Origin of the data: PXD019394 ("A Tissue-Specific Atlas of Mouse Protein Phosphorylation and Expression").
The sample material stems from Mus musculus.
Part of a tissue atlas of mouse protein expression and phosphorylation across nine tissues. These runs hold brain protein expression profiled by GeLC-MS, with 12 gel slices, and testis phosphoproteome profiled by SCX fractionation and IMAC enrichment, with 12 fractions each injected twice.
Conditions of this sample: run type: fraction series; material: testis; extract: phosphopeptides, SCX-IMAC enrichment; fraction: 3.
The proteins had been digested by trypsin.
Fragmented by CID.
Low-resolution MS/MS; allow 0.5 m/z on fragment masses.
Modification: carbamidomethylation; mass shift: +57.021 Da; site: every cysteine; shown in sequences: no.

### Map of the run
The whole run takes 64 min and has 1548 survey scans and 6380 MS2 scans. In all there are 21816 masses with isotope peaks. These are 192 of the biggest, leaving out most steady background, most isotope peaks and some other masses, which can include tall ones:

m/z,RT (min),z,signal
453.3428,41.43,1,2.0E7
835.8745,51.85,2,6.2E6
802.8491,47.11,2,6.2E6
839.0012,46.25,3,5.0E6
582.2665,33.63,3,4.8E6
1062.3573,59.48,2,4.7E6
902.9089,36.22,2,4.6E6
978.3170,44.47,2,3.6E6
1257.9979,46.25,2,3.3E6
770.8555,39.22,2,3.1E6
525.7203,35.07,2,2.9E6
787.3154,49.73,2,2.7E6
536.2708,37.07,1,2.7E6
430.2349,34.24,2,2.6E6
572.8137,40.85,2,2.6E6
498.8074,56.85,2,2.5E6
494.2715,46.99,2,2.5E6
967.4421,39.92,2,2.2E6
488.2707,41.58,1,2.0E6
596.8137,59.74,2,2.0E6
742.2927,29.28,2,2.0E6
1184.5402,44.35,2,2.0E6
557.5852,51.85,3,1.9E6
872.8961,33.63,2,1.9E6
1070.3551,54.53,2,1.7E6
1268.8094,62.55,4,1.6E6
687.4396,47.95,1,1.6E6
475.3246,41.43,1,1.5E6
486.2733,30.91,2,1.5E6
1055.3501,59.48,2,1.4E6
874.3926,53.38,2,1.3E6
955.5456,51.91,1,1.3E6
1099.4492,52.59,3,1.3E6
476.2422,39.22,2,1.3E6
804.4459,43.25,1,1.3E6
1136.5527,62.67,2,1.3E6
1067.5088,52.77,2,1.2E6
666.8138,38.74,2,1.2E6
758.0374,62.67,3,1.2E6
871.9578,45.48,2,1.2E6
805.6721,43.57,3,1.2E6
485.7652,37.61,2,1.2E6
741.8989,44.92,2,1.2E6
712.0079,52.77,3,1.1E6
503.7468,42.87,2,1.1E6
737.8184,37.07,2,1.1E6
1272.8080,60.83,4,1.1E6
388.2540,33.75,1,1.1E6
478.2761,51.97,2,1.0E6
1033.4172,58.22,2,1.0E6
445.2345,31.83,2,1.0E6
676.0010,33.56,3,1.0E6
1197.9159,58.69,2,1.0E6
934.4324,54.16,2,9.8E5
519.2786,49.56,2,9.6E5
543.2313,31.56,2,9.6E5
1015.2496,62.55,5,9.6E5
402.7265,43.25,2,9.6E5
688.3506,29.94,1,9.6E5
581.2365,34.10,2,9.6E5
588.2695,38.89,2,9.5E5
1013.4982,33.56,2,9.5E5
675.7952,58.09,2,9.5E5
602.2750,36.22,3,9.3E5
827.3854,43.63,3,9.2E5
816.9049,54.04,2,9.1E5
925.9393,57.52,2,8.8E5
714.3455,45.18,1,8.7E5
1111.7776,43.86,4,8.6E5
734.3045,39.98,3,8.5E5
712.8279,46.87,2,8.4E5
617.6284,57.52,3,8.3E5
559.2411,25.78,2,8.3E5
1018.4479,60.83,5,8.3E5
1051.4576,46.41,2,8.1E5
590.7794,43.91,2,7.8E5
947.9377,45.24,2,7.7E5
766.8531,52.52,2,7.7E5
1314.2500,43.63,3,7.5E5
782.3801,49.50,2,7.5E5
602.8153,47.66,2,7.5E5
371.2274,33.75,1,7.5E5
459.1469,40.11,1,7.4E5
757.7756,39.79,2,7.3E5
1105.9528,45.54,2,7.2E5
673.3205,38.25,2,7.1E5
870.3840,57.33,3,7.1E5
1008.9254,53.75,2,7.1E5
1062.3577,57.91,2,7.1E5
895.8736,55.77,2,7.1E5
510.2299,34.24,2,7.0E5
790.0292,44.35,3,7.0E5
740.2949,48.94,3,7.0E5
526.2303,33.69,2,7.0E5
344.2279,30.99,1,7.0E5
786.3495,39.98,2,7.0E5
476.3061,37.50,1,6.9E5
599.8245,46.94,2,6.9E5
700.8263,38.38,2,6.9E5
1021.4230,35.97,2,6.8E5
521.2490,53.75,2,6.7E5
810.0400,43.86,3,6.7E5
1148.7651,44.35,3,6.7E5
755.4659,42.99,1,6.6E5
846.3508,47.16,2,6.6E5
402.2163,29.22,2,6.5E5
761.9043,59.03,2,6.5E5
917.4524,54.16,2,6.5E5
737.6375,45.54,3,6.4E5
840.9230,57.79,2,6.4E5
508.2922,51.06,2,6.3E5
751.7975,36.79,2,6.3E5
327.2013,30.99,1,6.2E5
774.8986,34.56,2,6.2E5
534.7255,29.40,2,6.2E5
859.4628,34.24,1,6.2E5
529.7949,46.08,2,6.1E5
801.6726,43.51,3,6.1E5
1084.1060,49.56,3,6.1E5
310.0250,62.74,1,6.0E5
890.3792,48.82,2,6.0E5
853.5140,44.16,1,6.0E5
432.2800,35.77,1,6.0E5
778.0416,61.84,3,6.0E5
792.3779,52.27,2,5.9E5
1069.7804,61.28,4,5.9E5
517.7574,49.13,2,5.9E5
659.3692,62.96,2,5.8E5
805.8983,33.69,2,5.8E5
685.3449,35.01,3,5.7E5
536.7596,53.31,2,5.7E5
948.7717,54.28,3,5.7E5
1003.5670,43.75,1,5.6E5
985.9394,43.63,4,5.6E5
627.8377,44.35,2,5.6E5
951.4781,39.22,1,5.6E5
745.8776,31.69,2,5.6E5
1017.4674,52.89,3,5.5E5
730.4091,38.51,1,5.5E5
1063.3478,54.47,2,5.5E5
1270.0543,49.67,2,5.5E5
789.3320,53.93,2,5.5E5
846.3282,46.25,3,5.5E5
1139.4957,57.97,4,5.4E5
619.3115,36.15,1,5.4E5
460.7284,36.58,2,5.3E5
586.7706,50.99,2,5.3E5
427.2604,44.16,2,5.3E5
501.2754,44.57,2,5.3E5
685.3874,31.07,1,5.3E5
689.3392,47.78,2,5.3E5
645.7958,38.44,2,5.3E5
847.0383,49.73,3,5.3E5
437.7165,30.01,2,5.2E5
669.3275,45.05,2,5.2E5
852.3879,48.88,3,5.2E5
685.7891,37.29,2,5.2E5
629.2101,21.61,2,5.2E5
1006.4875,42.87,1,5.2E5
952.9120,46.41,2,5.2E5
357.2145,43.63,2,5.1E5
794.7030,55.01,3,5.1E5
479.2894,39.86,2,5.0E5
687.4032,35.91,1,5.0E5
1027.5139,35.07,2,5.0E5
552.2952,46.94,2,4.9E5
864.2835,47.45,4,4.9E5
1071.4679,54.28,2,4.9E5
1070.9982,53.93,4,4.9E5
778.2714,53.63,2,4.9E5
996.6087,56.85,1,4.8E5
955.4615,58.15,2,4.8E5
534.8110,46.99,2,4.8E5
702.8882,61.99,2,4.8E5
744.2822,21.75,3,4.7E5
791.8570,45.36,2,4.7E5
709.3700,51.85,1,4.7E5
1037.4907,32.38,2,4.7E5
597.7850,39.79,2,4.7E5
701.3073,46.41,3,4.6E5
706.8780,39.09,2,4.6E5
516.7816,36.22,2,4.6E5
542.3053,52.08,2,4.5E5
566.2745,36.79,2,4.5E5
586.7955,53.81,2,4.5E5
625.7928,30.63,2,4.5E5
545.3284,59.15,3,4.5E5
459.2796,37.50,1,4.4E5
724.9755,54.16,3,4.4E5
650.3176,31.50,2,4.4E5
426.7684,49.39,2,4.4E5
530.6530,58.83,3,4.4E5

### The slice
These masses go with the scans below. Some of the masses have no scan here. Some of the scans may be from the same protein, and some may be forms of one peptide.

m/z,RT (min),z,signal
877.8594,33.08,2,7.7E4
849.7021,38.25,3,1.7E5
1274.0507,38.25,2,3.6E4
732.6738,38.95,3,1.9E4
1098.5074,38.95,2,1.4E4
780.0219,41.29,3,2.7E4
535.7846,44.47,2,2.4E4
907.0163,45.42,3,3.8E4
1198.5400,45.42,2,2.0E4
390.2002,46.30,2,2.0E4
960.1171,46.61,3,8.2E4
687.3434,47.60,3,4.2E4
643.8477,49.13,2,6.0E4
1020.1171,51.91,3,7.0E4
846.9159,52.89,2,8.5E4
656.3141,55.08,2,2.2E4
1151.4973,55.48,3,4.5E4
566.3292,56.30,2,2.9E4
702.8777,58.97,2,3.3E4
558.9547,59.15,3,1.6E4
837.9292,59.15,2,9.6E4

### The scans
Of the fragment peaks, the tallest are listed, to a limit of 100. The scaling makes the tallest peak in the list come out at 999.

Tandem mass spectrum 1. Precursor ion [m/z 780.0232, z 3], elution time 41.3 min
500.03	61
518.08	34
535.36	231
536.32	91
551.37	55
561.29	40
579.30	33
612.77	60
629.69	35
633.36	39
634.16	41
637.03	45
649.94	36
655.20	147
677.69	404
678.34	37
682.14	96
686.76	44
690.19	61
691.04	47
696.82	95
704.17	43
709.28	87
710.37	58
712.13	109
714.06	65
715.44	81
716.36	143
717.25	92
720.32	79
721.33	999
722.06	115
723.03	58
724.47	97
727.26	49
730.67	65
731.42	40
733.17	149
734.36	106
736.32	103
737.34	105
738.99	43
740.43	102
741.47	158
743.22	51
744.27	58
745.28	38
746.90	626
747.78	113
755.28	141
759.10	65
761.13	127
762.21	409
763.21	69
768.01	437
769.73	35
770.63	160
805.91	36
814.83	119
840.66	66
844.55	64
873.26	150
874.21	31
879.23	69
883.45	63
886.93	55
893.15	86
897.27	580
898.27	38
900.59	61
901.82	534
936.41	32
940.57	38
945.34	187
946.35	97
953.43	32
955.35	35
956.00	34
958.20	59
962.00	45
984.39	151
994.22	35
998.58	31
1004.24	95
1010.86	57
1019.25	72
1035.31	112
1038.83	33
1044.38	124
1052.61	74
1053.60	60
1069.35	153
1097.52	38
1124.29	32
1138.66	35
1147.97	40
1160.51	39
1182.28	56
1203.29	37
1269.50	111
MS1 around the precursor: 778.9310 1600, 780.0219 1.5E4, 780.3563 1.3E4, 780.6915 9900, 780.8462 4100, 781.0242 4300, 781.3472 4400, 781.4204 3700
Peptide call: YSPTSPTYSPTSPVYT[Phospho]PTSPK [0.60]; else YSPTSPTYSPTSPVYTPTS[Phospho]PK [0.25]; else YSPTSPTYSPTSPVYTPT[Phospho]SPK [0.10]
Same sequence; the site is what is uncertain.
Source protein: DNA-directed RNA polymerase II subunit RPB1 (Polr2a, P08775)
Peak assignments for the first candidate: y9^2+ 535.36, y12^2+ 677.69, y13^2+ 721.33, b14-18^2+ 724.47, b14^2+ 733.17, prec-98^3+ 746.90, b15^2+ 814.83, y7 873.26, y7 iso1 874.21, b8 897.27, b8 iso1 898.27, y16^2+ 901.82, b9 984.39, b18^2+ 1004.24, y19^2+ 1044.38, y9 1069.35, b12 1269.50

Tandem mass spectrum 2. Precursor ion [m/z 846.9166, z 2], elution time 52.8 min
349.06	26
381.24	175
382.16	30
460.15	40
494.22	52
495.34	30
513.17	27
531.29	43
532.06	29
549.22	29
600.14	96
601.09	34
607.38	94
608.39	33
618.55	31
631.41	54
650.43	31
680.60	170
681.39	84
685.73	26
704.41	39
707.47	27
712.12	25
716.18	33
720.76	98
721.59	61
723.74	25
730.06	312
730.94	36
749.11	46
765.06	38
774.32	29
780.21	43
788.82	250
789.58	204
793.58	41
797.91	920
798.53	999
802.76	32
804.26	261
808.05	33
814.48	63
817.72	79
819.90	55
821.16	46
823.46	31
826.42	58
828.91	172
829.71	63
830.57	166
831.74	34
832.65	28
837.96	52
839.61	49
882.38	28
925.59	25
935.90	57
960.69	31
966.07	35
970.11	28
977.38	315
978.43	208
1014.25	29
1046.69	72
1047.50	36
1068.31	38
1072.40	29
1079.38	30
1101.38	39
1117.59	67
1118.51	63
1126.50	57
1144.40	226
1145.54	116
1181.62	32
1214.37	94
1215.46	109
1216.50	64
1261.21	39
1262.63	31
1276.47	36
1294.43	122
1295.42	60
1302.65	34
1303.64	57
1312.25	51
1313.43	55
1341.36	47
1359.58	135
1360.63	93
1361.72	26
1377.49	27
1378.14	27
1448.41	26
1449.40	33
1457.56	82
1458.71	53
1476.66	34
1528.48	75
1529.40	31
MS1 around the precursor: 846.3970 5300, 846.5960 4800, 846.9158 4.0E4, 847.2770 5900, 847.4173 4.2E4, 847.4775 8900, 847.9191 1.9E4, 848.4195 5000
Peptide call: FSVGSAS[Phospho]PSSVLLYAK [0.98]
Source protein: Dihydroxyacetone phosphate acyltransferase (Gnpat, P98192)
Peak assignments: y3 381.24, y3 iso1 382.16, b5-18 460.15, y4 494.22, b6-18 531.29, b6 549.22, y5 607.38, y13^2+ or y14-98^2+ 680.60, b7 716.18, y14-18^2+ 720.76, y14^2+ 730.06, y7 793.58, prec-98^2+ 797.91, b9-18 882.38, y9 977.38, y9 iso1 978.43, b11-18 1068.31, b12-98 1101.38, y11-98 1117.59, y10-18 1126.50, y10 1144.40, y10 iso1 1145.54, b13-98 1214.37, y11 1215.46, y11 iso1 1216.50, b13-18 1294.43, b13-18 iso1 1295.42, y12 1302.65, y13 1359.58, b14-98 1377.49, b14-18 1457.56

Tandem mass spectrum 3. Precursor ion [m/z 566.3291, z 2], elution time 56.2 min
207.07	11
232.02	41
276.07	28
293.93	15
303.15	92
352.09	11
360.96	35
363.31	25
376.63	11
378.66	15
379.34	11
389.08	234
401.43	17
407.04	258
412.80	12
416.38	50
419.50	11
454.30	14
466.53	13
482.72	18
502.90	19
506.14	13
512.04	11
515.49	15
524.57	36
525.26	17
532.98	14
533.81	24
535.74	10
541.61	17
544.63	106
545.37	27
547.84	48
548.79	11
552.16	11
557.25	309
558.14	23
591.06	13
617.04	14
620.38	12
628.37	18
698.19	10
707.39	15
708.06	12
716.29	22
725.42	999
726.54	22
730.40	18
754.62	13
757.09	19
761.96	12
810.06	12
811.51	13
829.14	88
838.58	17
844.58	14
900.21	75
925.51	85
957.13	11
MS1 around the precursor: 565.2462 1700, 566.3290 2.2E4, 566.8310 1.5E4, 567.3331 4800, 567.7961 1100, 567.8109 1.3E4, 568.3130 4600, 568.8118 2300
Peptide call: [Carbamyl]-YSIPIVLAGR [0.85]
Source protein: ATP-dependent RNA helicase DDX4 (Ddx4, Q61496)
Peak assignments: y2 232.02, b2-18 276.07, y3 303.15, y7^2+ 363.31, b3-18 389.08, b3 407.04, y4 416.38, prec-18^2+ 557.25, b6 716.29, y7 725.42, y7 iso1 726.54, y9 925.51

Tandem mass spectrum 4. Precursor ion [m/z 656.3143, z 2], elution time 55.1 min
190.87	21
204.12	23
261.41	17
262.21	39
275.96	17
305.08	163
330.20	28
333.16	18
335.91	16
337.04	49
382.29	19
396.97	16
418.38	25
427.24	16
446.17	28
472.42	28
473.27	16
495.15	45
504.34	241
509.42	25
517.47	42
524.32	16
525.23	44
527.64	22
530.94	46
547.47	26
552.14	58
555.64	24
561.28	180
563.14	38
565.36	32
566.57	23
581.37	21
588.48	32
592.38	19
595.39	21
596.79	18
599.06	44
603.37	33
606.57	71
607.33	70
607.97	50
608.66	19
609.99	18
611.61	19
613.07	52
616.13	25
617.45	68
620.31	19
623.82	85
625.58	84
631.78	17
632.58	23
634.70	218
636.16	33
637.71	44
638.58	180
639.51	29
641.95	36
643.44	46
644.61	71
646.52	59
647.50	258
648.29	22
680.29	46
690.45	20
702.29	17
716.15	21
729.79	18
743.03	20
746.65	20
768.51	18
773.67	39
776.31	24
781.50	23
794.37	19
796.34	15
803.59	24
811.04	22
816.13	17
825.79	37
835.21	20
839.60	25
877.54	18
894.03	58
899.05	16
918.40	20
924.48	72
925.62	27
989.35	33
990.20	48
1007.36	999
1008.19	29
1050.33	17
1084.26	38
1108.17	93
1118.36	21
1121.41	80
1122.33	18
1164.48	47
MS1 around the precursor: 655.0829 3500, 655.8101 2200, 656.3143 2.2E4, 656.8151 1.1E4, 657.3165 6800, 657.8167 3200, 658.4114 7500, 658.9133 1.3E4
Peptide call: [Carbamyl]-FNPETDFLTGK [0.90]
Source protein: Aconitate hydratase, mitochondrial (Aco2, Q99KI0)
Peak assignments: b1 190.87, y2 204.12, y3 or b2 305.08, y9^2+ 504.34, y10^2+ 561.28, y5 565.36, prec-18^2+ 647.50, y6 680.29, y9 1007.36, y9 iso1 1008.19, b9 1108.17, y10 1121.41, y10 iso1 1122.33

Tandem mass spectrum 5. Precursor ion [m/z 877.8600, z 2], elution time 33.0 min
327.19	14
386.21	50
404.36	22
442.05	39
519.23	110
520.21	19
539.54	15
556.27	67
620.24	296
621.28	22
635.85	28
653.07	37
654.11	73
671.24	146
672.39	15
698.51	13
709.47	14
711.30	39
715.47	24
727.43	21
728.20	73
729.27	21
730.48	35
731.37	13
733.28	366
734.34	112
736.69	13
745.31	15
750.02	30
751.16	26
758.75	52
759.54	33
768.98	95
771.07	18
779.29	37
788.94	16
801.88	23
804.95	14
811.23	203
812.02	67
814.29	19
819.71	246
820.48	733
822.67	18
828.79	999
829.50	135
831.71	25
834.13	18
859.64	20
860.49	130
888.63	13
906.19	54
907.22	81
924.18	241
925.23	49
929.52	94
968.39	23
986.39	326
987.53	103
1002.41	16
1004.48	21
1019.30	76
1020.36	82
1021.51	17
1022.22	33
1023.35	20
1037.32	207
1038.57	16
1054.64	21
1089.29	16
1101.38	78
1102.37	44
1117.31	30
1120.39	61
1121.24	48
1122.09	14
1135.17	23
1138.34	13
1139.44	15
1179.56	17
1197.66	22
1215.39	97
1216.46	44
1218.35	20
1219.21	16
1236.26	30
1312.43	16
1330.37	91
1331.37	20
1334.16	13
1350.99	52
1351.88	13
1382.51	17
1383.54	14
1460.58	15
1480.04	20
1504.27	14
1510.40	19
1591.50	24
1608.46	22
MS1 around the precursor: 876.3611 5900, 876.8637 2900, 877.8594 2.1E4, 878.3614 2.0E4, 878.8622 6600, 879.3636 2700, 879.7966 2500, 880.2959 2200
Peptide call: S[Phospho]AGEDNDGPVLTDEQK [0.99]
Source protein: ADP-ribosylation factor-like protein 6-interacting protein 4 (Arl6ip4, Q9JM93)
Peak assignments: y3-18 386.21, b5-98 442.05, y4 519.23, y4 iso1 520.21, b6-98 556.27, y5 620.24, y5 iso1 621.28, b6 654.11, b7-98 671.24, b7-98 iso1 672.39, b8-98 728.20, b8-98 iso1 729.27, y13^2+ 730.48, y6 733.28, y6 iso1 734.34, y14^2+ 758.75, b7 768.98, prec-98^2+ 828.79, b9-17 906.19, b10-98 924.18, b10-98 iso1 925.23, y8 929.52, y9-18 968.39, y9 986.39, y9 iso1 987.53, b10 1022.22, b10 iso1 1023.35, b11-98 1037.32, y10 1101.38, y10 iso1 1102.37, b11-18 1117.31, b11 1135.17, b12-98 1138.34, y11 1215.39, y11 iso1 1216.46, b12-18 1218.35, b12-18 iso1 1219.21, b12 1236.26, y12 1330.37, y12 iso1 1331.37, b14-98 1382.51, b14-98 iso1 1383.54, b15-17 1591.50, b15 1608.46

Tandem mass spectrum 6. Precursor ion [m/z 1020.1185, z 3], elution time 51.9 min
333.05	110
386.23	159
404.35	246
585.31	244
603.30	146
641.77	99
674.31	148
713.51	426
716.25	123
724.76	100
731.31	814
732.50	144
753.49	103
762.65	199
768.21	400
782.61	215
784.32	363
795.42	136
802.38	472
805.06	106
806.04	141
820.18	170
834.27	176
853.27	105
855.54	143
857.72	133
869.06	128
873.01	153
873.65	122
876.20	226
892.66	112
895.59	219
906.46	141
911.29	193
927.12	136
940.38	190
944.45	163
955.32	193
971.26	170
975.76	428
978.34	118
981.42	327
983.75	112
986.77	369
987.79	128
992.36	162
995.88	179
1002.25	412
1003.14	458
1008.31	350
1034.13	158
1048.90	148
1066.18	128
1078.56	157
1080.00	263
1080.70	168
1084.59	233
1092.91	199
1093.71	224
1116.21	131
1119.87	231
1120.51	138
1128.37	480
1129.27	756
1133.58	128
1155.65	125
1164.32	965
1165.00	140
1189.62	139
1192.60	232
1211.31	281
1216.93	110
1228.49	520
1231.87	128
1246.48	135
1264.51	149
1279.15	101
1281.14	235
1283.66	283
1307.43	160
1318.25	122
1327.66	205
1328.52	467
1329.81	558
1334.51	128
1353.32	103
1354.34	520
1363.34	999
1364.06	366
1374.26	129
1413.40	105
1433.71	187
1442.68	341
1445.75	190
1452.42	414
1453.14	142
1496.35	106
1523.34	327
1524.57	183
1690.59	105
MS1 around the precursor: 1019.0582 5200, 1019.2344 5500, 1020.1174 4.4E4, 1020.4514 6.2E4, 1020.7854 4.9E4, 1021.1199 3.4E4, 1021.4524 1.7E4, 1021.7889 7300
Peptide call: SQS[Phospho]PSAQATAAMAAVASSCGEAAAAGAQAAGTR [0.60]; else S[Phospho]QSPSAQATAAMAAVASSCGEAAAAGAQAAGTR [0.20]; else SQSPS[Phospho]AQATAAMAAVASSCGEAAAAGAQAAGTR [0.15]
Same sequence; the site is what is uncertain.
Source protein: Transcription factor SOX-30 (Sox30, Q8CGW4)
Peak assignments for the first candidate: y3 333.05, y6 603.30, y7 674.31, b16-98^2+ 713.51, y16^2+ 724.76, y8 731.31, y8 iso1 732.50, y17^2+ 768.21, y9 802.38, b17^2+ 806.04, b8-17 820.18, y19^2+ 853.27, b10-98 911.29, y11 944.45, b22-18^2+ 1048.90, b24-98^2+ 1080.00, b24^2+ 1129.27, b25^2+ 1164.32, b12 1211.31, b27^2+ 1228.49, y28^2+ 1246.48, b29-98^2+ 1279.15, b29^2+ 1328.52, b14 1353.32, b30-18^2+ or b15-98 1354.34, b30^2+ 1363.34, b32-18^2+ 1433.71, b32^2+ 1442.68, b15 1452.42, b16 1523.34

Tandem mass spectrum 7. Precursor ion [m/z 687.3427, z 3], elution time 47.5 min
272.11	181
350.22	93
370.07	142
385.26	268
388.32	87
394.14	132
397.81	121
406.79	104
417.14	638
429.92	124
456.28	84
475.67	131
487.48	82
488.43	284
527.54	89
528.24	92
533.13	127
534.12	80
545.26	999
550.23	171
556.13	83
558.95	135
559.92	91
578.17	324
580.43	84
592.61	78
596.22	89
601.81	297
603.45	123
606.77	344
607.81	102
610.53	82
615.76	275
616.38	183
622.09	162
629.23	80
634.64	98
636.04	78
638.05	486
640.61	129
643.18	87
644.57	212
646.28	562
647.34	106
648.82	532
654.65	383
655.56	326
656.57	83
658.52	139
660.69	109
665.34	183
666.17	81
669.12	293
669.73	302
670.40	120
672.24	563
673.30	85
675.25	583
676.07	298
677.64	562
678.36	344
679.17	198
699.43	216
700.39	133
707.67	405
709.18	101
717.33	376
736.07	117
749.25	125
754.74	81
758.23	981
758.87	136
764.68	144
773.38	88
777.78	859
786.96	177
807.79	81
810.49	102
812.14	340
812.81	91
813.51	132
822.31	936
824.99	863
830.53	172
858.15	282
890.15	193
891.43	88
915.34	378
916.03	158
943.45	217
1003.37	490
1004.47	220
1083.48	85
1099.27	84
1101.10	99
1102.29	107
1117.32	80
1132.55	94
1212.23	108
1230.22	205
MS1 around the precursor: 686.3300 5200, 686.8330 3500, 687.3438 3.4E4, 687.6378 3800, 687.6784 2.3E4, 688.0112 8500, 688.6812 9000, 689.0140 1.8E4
Peptide call: VLT[Phospho]PPQAAGDSILATGANQR [0.98]
Source protein: PHD finger protein 12 (Phf12, Q5SPL2)
Peak assignments: b3 394.14, y3 417.14, y5-17 528.24, y5 545.26, y12-18^2+ 592.61, y12^2+ 601.81, b12-18^2+ 606.77, b12^2+ 615.76, y6-17 629.23, y6 646.28, y6 iso1 647.34, prec-98^3+ 654.65, b13^2+ 672.24, b14^2+ 707.67, y7 717.33, b15^2+ 758.23, b17-98^2+ 773.38, b16^2+ 786.96, b17^2+ 822.31, b18-98^2+ or y8 830.53, b9 915.34, y9 943.45, b12-98 1132.55

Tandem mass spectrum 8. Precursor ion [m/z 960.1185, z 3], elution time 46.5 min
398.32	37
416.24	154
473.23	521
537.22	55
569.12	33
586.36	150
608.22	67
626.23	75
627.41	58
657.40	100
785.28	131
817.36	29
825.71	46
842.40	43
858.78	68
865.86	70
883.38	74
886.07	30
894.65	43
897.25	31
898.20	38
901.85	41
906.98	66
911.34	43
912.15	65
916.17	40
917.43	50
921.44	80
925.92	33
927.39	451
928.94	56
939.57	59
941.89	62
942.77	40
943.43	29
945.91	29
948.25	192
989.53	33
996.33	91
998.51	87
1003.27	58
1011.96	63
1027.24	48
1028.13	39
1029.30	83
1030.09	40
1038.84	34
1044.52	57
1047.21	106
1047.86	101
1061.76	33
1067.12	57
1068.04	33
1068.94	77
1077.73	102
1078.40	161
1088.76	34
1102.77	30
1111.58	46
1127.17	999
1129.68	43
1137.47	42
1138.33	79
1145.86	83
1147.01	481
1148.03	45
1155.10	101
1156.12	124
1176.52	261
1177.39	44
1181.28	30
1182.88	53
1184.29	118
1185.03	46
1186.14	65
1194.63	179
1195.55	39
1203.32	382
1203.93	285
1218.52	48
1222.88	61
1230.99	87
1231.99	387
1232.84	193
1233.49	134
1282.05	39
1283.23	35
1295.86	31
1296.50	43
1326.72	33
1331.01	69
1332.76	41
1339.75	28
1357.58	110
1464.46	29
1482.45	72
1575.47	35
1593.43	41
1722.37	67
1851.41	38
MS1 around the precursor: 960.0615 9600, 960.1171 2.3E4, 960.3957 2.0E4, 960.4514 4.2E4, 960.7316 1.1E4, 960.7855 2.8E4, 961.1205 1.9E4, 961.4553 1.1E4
Peptide call: SAEPLANTVLAS[Phospho]ETEEEGNAQALGPTAK [0.70]; else SAEPLANTVLASET[Phospho]EEEGNAQALGPTAK [0.25]
Same sequence; the site is what is uncertain.
Source protein: Treacle protein (Tcof1, O08784)
Peak assignments for the first candidate: y4 416.24, y5 473.23, y6 586.36, y7 657.40, y8 785.28, b9 883.38, prec-98^3+ 927.39, y18^2+ 941.89, b18-18^2+ 945.91, y19^2+ or b20-98^2+ 998.51, b19^2+ 1011.96, y20^2+ or b20^2+ 1047.86, b21^2+ 1111.58, b22^2+ 1147.01, b23-18^2+ 1194.63, b23^2+ 1203.32, b24^2+ 1231.99, b26-98^2+ 1282.05, b27-18^2+ 1357.58

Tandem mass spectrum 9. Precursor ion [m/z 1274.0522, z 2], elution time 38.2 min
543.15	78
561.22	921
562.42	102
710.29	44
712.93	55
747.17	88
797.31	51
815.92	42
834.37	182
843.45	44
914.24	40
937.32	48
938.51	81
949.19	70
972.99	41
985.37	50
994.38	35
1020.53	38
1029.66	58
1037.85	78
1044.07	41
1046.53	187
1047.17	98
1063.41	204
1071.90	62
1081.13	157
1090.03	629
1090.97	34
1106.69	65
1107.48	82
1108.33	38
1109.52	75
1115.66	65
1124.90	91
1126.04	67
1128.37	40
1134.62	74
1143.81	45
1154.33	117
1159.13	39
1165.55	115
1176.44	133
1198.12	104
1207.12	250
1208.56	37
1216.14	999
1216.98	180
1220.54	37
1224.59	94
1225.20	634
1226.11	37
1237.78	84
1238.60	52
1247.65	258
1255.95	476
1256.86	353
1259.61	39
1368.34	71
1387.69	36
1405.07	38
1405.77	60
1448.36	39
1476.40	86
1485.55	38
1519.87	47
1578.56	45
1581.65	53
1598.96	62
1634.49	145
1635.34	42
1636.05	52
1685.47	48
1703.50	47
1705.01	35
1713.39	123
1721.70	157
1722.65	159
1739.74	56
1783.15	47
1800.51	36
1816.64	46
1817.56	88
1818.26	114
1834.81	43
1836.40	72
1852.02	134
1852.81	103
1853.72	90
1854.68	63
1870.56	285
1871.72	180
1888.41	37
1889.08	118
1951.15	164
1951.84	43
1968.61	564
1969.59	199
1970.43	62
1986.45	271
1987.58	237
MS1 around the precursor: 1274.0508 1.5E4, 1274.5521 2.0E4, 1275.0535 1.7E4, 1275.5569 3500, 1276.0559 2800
Peptide call: NSSS[Phospho]PCISGTAQTLNDSSVPSETK [0.75]; else NSS[Phospho]SPCISGTAQTLNDSSVPSETK [0.10]; else NS[Phospho]SSPCISGTAQTLNDSSVPSETK [0.10]
Same sequence; the site is what is uncertain.
Source protein: Protein DOP1A (Dop1a, Q8BL99)
Peak assignments for the first candidate: y5-18 543.15, y5 561.22, y5 iso1 562.42, y7 747.17, y8 834.37, y20^2+ 1046.53, y10 1063.41, y21-98^2+ 1081.13, y11 1176.44, prec-98^2+ 1225.20, b15-17 1581.65, y17 1721.70, y17 iso1 1722.65, b17 1800.51, y18 1834.81, b18-17 1870.56, b18-17 iso1 1871.72, b19-18 1968.61, b19-18 iso1 1969.59

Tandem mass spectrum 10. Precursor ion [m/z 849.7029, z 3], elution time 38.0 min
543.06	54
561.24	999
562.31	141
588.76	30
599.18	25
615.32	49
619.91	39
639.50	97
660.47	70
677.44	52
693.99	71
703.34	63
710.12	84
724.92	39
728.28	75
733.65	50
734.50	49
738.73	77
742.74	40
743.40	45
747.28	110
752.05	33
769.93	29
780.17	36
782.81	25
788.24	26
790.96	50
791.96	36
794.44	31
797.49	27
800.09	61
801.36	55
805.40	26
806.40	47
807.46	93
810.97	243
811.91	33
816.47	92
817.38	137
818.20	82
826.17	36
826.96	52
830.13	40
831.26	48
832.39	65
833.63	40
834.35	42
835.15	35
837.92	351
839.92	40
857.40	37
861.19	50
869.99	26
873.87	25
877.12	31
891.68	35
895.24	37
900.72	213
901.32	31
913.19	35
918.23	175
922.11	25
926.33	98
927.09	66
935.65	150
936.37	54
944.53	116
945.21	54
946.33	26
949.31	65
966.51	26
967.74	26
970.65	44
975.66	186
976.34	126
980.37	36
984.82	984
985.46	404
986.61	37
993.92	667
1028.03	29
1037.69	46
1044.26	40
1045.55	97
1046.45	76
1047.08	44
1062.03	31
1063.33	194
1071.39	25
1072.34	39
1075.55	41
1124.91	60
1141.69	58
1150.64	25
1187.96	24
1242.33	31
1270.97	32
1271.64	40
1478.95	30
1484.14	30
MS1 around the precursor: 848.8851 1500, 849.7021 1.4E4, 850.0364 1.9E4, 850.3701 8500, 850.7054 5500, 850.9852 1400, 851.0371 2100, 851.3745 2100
Peptide call: NSSS[Phospho]PCISGTAQTLNDSSVPSETK [0.60]; else NSS[Phospho]SPCISGTAQTLNDSSVPSETK [0.20]; else NS[Phospho]SSPCISGTAQTLNDSSVPSETK [0.15]
Same sequence; the site is what is uncertain.
Source protein: Protein DOP1A (Dop1a, Q8BL99)
Peak assignments for the first candidate: y5 561.24, y5 iso1 562.31, y12^2+ 639.50, b7-98 728.28, y7 747.28, y8-18 816.47, b7 826.17, y8 834.35, b17^2+ 900.72, b8 913.19, y18^2+ 918.23, b18^2+ 944.53, y9 949.31, b19-18^2+ 984.82, b19^2+ 993.92, y10 1063.33, b10 1071.39

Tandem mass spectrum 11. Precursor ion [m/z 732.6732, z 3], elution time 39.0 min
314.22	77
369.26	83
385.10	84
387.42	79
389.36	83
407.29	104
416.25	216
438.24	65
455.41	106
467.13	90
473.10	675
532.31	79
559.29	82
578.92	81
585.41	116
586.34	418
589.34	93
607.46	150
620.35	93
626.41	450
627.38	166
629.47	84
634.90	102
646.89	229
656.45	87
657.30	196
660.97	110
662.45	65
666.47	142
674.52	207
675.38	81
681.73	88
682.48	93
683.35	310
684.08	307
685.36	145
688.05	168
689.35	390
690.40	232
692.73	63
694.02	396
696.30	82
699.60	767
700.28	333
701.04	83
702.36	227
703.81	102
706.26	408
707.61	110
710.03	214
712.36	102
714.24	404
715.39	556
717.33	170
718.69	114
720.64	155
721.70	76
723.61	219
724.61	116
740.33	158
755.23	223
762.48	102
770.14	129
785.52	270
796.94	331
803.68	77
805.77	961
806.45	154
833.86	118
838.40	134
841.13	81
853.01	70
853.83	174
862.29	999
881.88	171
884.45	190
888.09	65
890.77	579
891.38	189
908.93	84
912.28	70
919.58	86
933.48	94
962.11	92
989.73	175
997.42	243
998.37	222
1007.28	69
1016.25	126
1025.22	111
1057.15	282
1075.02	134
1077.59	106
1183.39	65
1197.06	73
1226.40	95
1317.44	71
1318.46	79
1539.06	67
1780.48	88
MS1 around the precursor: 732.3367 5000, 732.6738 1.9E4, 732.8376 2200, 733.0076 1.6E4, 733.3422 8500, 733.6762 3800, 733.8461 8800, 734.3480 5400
Peptide call: TVLAS[Phospho]ETEEEGNAQALGPTAK [0.85]; else TVLASET[Phospho]EEEGNAQALGPTAK [0.10]
Same sequence; the site is what is uncertain.
Source protein: Treacle protein (Tcof1, O08784)
Peak assignments for the first candidate: b3 314.22, b4 385.10, y4 416.25, y5 473.10, y12^2+ 578.92, b10^2+ 585.41, y6 586.34, y7 or b13-98^2+ 657.30, prec-98^3+ 700.28, b13^2+ 706.26, y8 785.52, b15-18^2+ 796.94, b15^2+ 805.77, y9-18 838.40, b16^2+ 862.29, b17-18^2+ 881.88, b17^2+ 891.38, b11 1226.40

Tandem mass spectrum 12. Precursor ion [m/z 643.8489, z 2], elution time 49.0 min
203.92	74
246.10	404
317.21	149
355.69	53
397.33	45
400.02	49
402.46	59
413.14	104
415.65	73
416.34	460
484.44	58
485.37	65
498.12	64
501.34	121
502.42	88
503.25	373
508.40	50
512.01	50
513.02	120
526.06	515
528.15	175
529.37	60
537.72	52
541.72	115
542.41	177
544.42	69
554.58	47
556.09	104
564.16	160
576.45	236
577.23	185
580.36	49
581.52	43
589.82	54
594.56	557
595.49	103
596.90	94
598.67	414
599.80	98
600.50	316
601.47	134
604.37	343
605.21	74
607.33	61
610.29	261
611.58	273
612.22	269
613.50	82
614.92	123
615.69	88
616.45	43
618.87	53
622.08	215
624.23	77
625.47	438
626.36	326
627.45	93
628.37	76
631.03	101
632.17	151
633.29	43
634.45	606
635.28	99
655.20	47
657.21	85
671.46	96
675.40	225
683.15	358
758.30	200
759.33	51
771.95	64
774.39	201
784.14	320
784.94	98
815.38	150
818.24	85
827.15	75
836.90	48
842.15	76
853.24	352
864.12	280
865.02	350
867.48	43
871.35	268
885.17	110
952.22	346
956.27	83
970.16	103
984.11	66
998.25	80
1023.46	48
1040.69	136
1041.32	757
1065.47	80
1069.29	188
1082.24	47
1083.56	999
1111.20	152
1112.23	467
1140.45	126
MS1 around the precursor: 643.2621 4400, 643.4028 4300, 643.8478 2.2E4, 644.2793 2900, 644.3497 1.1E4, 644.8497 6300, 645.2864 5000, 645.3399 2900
Peptide call: [Carbamyl]-CPVLVATSVAAR [0.90]
Source protein: ATP-dependent RNA helicase DDX4 (Ddx4, Q61496)
Peak assignments: b1 203.92, y2 246.10, y3 317.21, b3 400.02, y4 416.34, y5 503.25, b4 513.02, y11^2+ 542.41, y6 604.37, y6 iso1 605.21, b5 612.22, prec-18^2+ 634.45, y7 675.40, b6 683.15, y8 774.39, b7 784.14, b7 iso1 784.94, b8 871.35, b10-18 1023.46, b10 1041.32, y11 1083.56

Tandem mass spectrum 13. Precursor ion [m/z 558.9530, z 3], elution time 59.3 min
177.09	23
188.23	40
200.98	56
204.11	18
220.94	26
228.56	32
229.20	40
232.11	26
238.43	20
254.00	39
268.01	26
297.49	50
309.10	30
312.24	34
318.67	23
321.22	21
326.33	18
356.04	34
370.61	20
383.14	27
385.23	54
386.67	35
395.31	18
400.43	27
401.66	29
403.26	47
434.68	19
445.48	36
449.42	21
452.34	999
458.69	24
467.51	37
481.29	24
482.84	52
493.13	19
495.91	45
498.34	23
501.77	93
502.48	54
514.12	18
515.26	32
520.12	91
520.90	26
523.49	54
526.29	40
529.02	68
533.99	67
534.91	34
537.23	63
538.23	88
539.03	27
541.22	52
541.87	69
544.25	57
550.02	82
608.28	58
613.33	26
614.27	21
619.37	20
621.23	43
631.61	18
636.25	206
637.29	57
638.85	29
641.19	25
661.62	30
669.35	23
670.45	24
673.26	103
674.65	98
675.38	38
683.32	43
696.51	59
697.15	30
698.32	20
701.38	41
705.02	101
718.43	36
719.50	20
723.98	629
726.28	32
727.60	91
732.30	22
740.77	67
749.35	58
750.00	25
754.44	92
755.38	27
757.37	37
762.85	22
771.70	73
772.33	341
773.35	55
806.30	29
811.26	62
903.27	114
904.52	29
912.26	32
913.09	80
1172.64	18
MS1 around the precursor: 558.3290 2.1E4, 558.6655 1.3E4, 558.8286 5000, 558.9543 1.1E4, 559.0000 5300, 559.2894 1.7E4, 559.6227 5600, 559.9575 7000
Peptide call: DLPSFLVPGLPS[Phospho]PQK [0.99]
Source protein: Capping protein-inhibiting regulator of actin dynamics (Cracd, Q5PR69)
Peak assignments: y8^2+ 452.34, y9^2+ 501.77, b10^2+ 520.12, y5-98 538.23, y10-17^2+ 550.02, y5 636.25, y5 iso1 637.29, b6 673.26, y13^2+ 723.98, y6 749.35, b7-18 754.44, b7-18 iso1 755.38, b7 772.33, b7 iso1 773.35, y7 806.30, y8 903.27

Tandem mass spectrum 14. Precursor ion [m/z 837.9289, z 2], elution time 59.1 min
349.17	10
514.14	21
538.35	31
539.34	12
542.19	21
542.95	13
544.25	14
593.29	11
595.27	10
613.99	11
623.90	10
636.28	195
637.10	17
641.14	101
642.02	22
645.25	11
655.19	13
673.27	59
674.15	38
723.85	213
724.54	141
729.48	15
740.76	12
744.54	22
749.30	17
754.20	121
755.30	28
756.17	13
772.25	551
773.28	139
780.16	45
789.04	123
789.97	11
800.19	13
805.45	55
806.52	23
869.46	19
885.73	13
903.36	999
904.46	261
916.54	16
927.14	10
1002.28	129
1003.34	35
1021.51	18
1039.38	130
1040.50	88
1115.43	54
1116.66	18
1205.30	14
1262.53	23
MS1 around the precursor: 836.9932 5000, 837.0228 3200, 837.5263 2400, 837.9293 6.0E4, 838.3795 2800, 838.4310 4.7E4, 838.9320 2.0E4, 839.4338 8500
Same neutral mass as scan 13, in a different charge state and at about the same time. The peaks in common include scan 13's b6, b7, y5, y8 and y13^2+.
Peptide call: DLPSFLVPGLPS[Phospho]PQK [0.99]
Source protein: Capping protein-inhibiting regulator of actin dynamics (Cracd, Q5PR69)
Peak assignments: y5-98 538.35, y5-98 iso1 539.34, b5-18 542.19, y5 636.28, y5 iso1 637.10, b6 673.27, y13^2+ 723.85, b7-18 754.20, b7-18 iso1 755.30, b7 772.25, b7 iso1 773.28, y14^2+ 780.16, prec-98^2+ 789.04, y8-98 805.45, y8-98 iso1 806.52, y8 903.36, y9 1002.28, y9 iso1 1003.34, b10 1039.38, b10 iso1 1040.50, y10 1115.43, y11 1262.53

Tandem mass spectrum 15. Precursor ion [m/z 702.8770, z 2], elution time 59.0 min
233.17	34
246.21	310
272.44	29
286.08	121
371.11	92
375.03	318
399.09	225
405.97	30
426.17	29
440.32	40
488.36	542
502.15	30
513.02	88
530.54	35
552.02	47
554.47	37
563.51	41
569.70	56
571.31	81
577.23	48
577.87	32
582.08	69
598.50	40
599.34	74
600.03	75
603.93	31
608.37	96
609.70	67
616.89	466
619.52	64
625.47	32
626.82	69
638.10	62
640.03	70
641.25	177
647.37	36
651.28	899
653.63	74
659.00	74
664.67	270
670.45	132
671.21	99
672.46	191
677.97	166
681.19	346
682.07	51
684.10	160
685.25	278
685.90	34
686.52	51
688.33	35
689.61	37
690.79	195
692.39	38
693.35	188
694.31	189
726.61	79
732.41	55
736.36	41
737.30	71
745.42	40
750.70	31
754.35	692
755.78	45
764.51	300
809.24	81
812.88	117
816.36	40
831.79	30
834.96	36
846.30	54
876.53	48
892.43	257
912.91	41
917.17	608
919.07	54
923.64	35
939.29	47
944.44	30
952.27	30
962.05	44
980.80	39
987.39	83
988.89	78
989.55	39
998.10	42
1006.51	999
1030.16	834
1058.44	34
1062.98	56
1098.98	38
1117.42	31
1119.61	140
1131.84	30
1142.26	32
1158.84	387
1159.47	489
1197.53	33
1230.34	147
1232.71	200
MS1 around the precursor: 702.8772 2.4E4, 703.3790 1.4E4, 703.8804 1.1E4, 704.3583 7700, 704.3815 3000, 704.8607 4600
Peptide call: [Carbamyl]-ELINQIYLEAR [0.90]
Source protein: ATP-dependent RNA helicase DDX4 (Ddx4, Q61496)
Peak assignments: y2 246.21, b2 286.08, a3 371.11, y3 375.03, b3 399.09, y4 488.36, b4 513.02, y10^2+ 616.89, b5 641.25, y5 651.28, b6-18 736.36, b6-17 737.30, b6 754.35, y6 764.51, y7 892.43, b7 917.17, y8 1006.51, y9 1119.61, b9 1159.47, b10 1230.34, y10 1232.71

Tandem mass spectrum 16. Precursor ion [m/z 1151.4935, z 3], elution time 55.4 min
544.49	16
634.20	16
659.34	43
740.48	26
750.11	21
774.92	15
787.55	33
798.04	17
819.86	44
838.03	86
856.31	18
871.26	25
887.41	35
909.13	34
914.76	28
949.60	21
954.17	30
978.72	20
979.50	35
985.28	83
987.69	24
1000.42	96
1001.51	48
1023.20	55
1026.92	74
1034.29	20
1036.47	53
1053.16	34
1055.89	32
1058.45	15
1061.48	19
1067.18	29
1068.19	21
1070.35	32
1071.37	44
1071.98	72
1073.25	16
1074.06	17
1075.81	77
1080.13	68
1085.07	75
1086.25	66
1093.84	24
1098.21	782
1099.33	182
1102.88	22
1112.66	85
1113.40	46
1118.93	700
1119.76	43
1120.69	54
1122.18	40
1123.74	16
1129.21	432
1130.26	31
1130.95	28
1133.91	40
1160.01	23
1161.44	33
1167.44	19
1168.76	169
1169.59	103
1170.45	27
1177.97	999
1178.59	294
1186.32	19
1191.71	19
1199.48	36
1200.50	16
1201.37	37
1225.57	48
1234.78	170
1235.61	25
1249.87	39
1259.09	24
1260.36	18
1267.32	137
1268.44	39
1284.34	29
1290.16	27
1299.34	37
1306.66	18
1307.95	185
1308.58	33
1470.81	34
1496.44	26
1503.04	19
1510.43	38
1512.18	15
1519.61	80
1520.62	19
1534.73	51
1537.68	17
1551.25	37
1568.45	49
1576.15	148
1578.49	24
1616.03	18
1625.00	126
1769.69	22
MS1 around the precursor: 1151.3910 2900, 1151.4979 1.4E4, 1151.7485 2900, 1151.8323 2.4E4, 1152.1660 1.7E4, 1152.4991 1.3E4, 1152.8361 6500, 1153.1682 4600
Peptide call: AFS[Phospho]HDSIFIPDGGAESEQTVQAMS[Phospho]QDNILGK [0.75]; else AFSHDS[Phospho]IFIPDGGAESEQTVQAMS[Phospho]QDNILGK [0.25]
Same sequence; the site is what is uncertain.
Source protein: Capping protein-inhibiting regulator of actin dynamics (Cracd, Q5PR69)
Peak assignments for the first candidate: y6 659.34, b7 838.03, y8-98 856.31, y15^2+ 871.26, y16^2+ 914.76, y8 954.17, b8 or b18^2+ 985.28, b9-98 1000.42, b9-98 iso1 1001.51, y20^2+ 1071.98, b9 1098.21, b9 iso1 1099.33, prec-98^3+ 1118.93, y21^2+ 1129.21, y22-18^2+ 1168.76, y22^2+ 1177.97, y23^2+ 1234.78, b23^2+ 1249.87, y24-98^2+ 1259.09, y11-17 1267.32, y11-17 iso1 1268.44, y24^2+ 1307.95, b28-98^2+ 1519.61, b29-98^2+ 1576.15, b29^2+ 1625.00

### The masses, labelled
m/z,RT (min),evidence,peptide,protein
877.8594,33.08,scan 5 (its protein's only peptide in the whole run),S[Phospho]AGEDNDGPVLTDEQK,Arl6ip4 (rests on one peptide)
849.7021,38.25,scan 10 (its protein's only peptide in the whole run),NSSS[Phospho]PCISGTAQTLNDSSVPSETK (site uncertain),Dop1a (rests on one peptide)
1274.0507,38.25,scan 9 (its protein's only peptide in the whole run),NSSS[Phospho]PCISGTAQTLNDSSVPSETK (site uncertain),Dop1a (rests on one peptide)
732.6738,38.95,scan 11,TVLAS[Phospho]ETEEEGNAQALGPTAK (site uncertain),Tcof1
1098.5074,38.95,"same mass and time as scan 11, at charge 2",TVLAS[Phospho]ETEEEGNAQALGPTAK (site uncertain),Tcof1
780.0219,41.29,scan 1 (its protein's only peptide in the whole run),YSPTSPTYSPTSPVYT[Phospho]PTSPK (site uncertain),Polr2a (rests on one peptide)
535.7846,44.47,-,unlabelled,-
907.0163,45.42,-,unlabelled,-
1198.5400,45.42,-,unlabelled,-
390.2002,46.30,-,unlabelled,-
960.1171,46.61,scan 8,SAEPLANTVLAS[Phospho]ETEEEGNAQALGPTAK (site uncertain),Tcof1
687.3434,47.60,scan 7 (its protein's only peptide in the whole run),VLT[Phospho]PPQAAGDSILATGANQR,Phf12 (rests on one peptide)
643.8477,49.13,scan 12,[Carbamyl]-CPVLVATSVAAR,Ddx4
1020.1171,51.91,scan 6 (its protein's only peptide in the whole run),SQS[Phospho]PSAQATAAMAAVASSCGEAAAAGAQAAGTR (site uncertain),Sox30 (rests on one peptide)
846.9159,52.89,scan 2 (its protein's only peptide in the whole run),FSVGSAS[Phospho]PSSVLLYAK,Gnpat (rests on one peptide)
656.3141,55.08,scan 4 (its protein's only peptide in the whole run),[Carbamyl]-FNPETDFLTGK,Aco2 (rests on one peptide)
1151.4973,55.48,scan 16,AFS[Phospho]HDSIFIPDGGAESEQTVQAMS[Phospho]QDNILGK (site uncertain),Cracd
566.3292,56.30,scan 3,[Carbamyl]-YSIPIVLAGR,Ddx4
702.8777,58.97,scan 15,[Carbamyl]-ELINQIYLEAR,Ddx4
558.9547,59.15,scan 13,DLPSFLVPGLPS[Phospho]PQK,Cracd
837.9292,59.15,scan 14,DLPSFLVPGLPS[Phospho]PQK,Cracd

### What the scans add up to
- Scans 3, 12 and 15: 3 peptides of ATP-dependent RNA helicase DDX4 (Ddx4, Q61496). These scans cover residues 290-299, 349-359 and 564-575 of its 702 residues.
- Scans 8 and 11: 2 peptides of Treacle protein (Tcof1, O08784). These scans cover residues 158-185 of its 1320 residues.
- Scans 13, 14 and 16: 2 peptides of Capping protein-inhibiting regulator of actin dynamics (Cracd, Q5PR69). These scans cover residues 5-35 and 856-870 of its 1291 residues.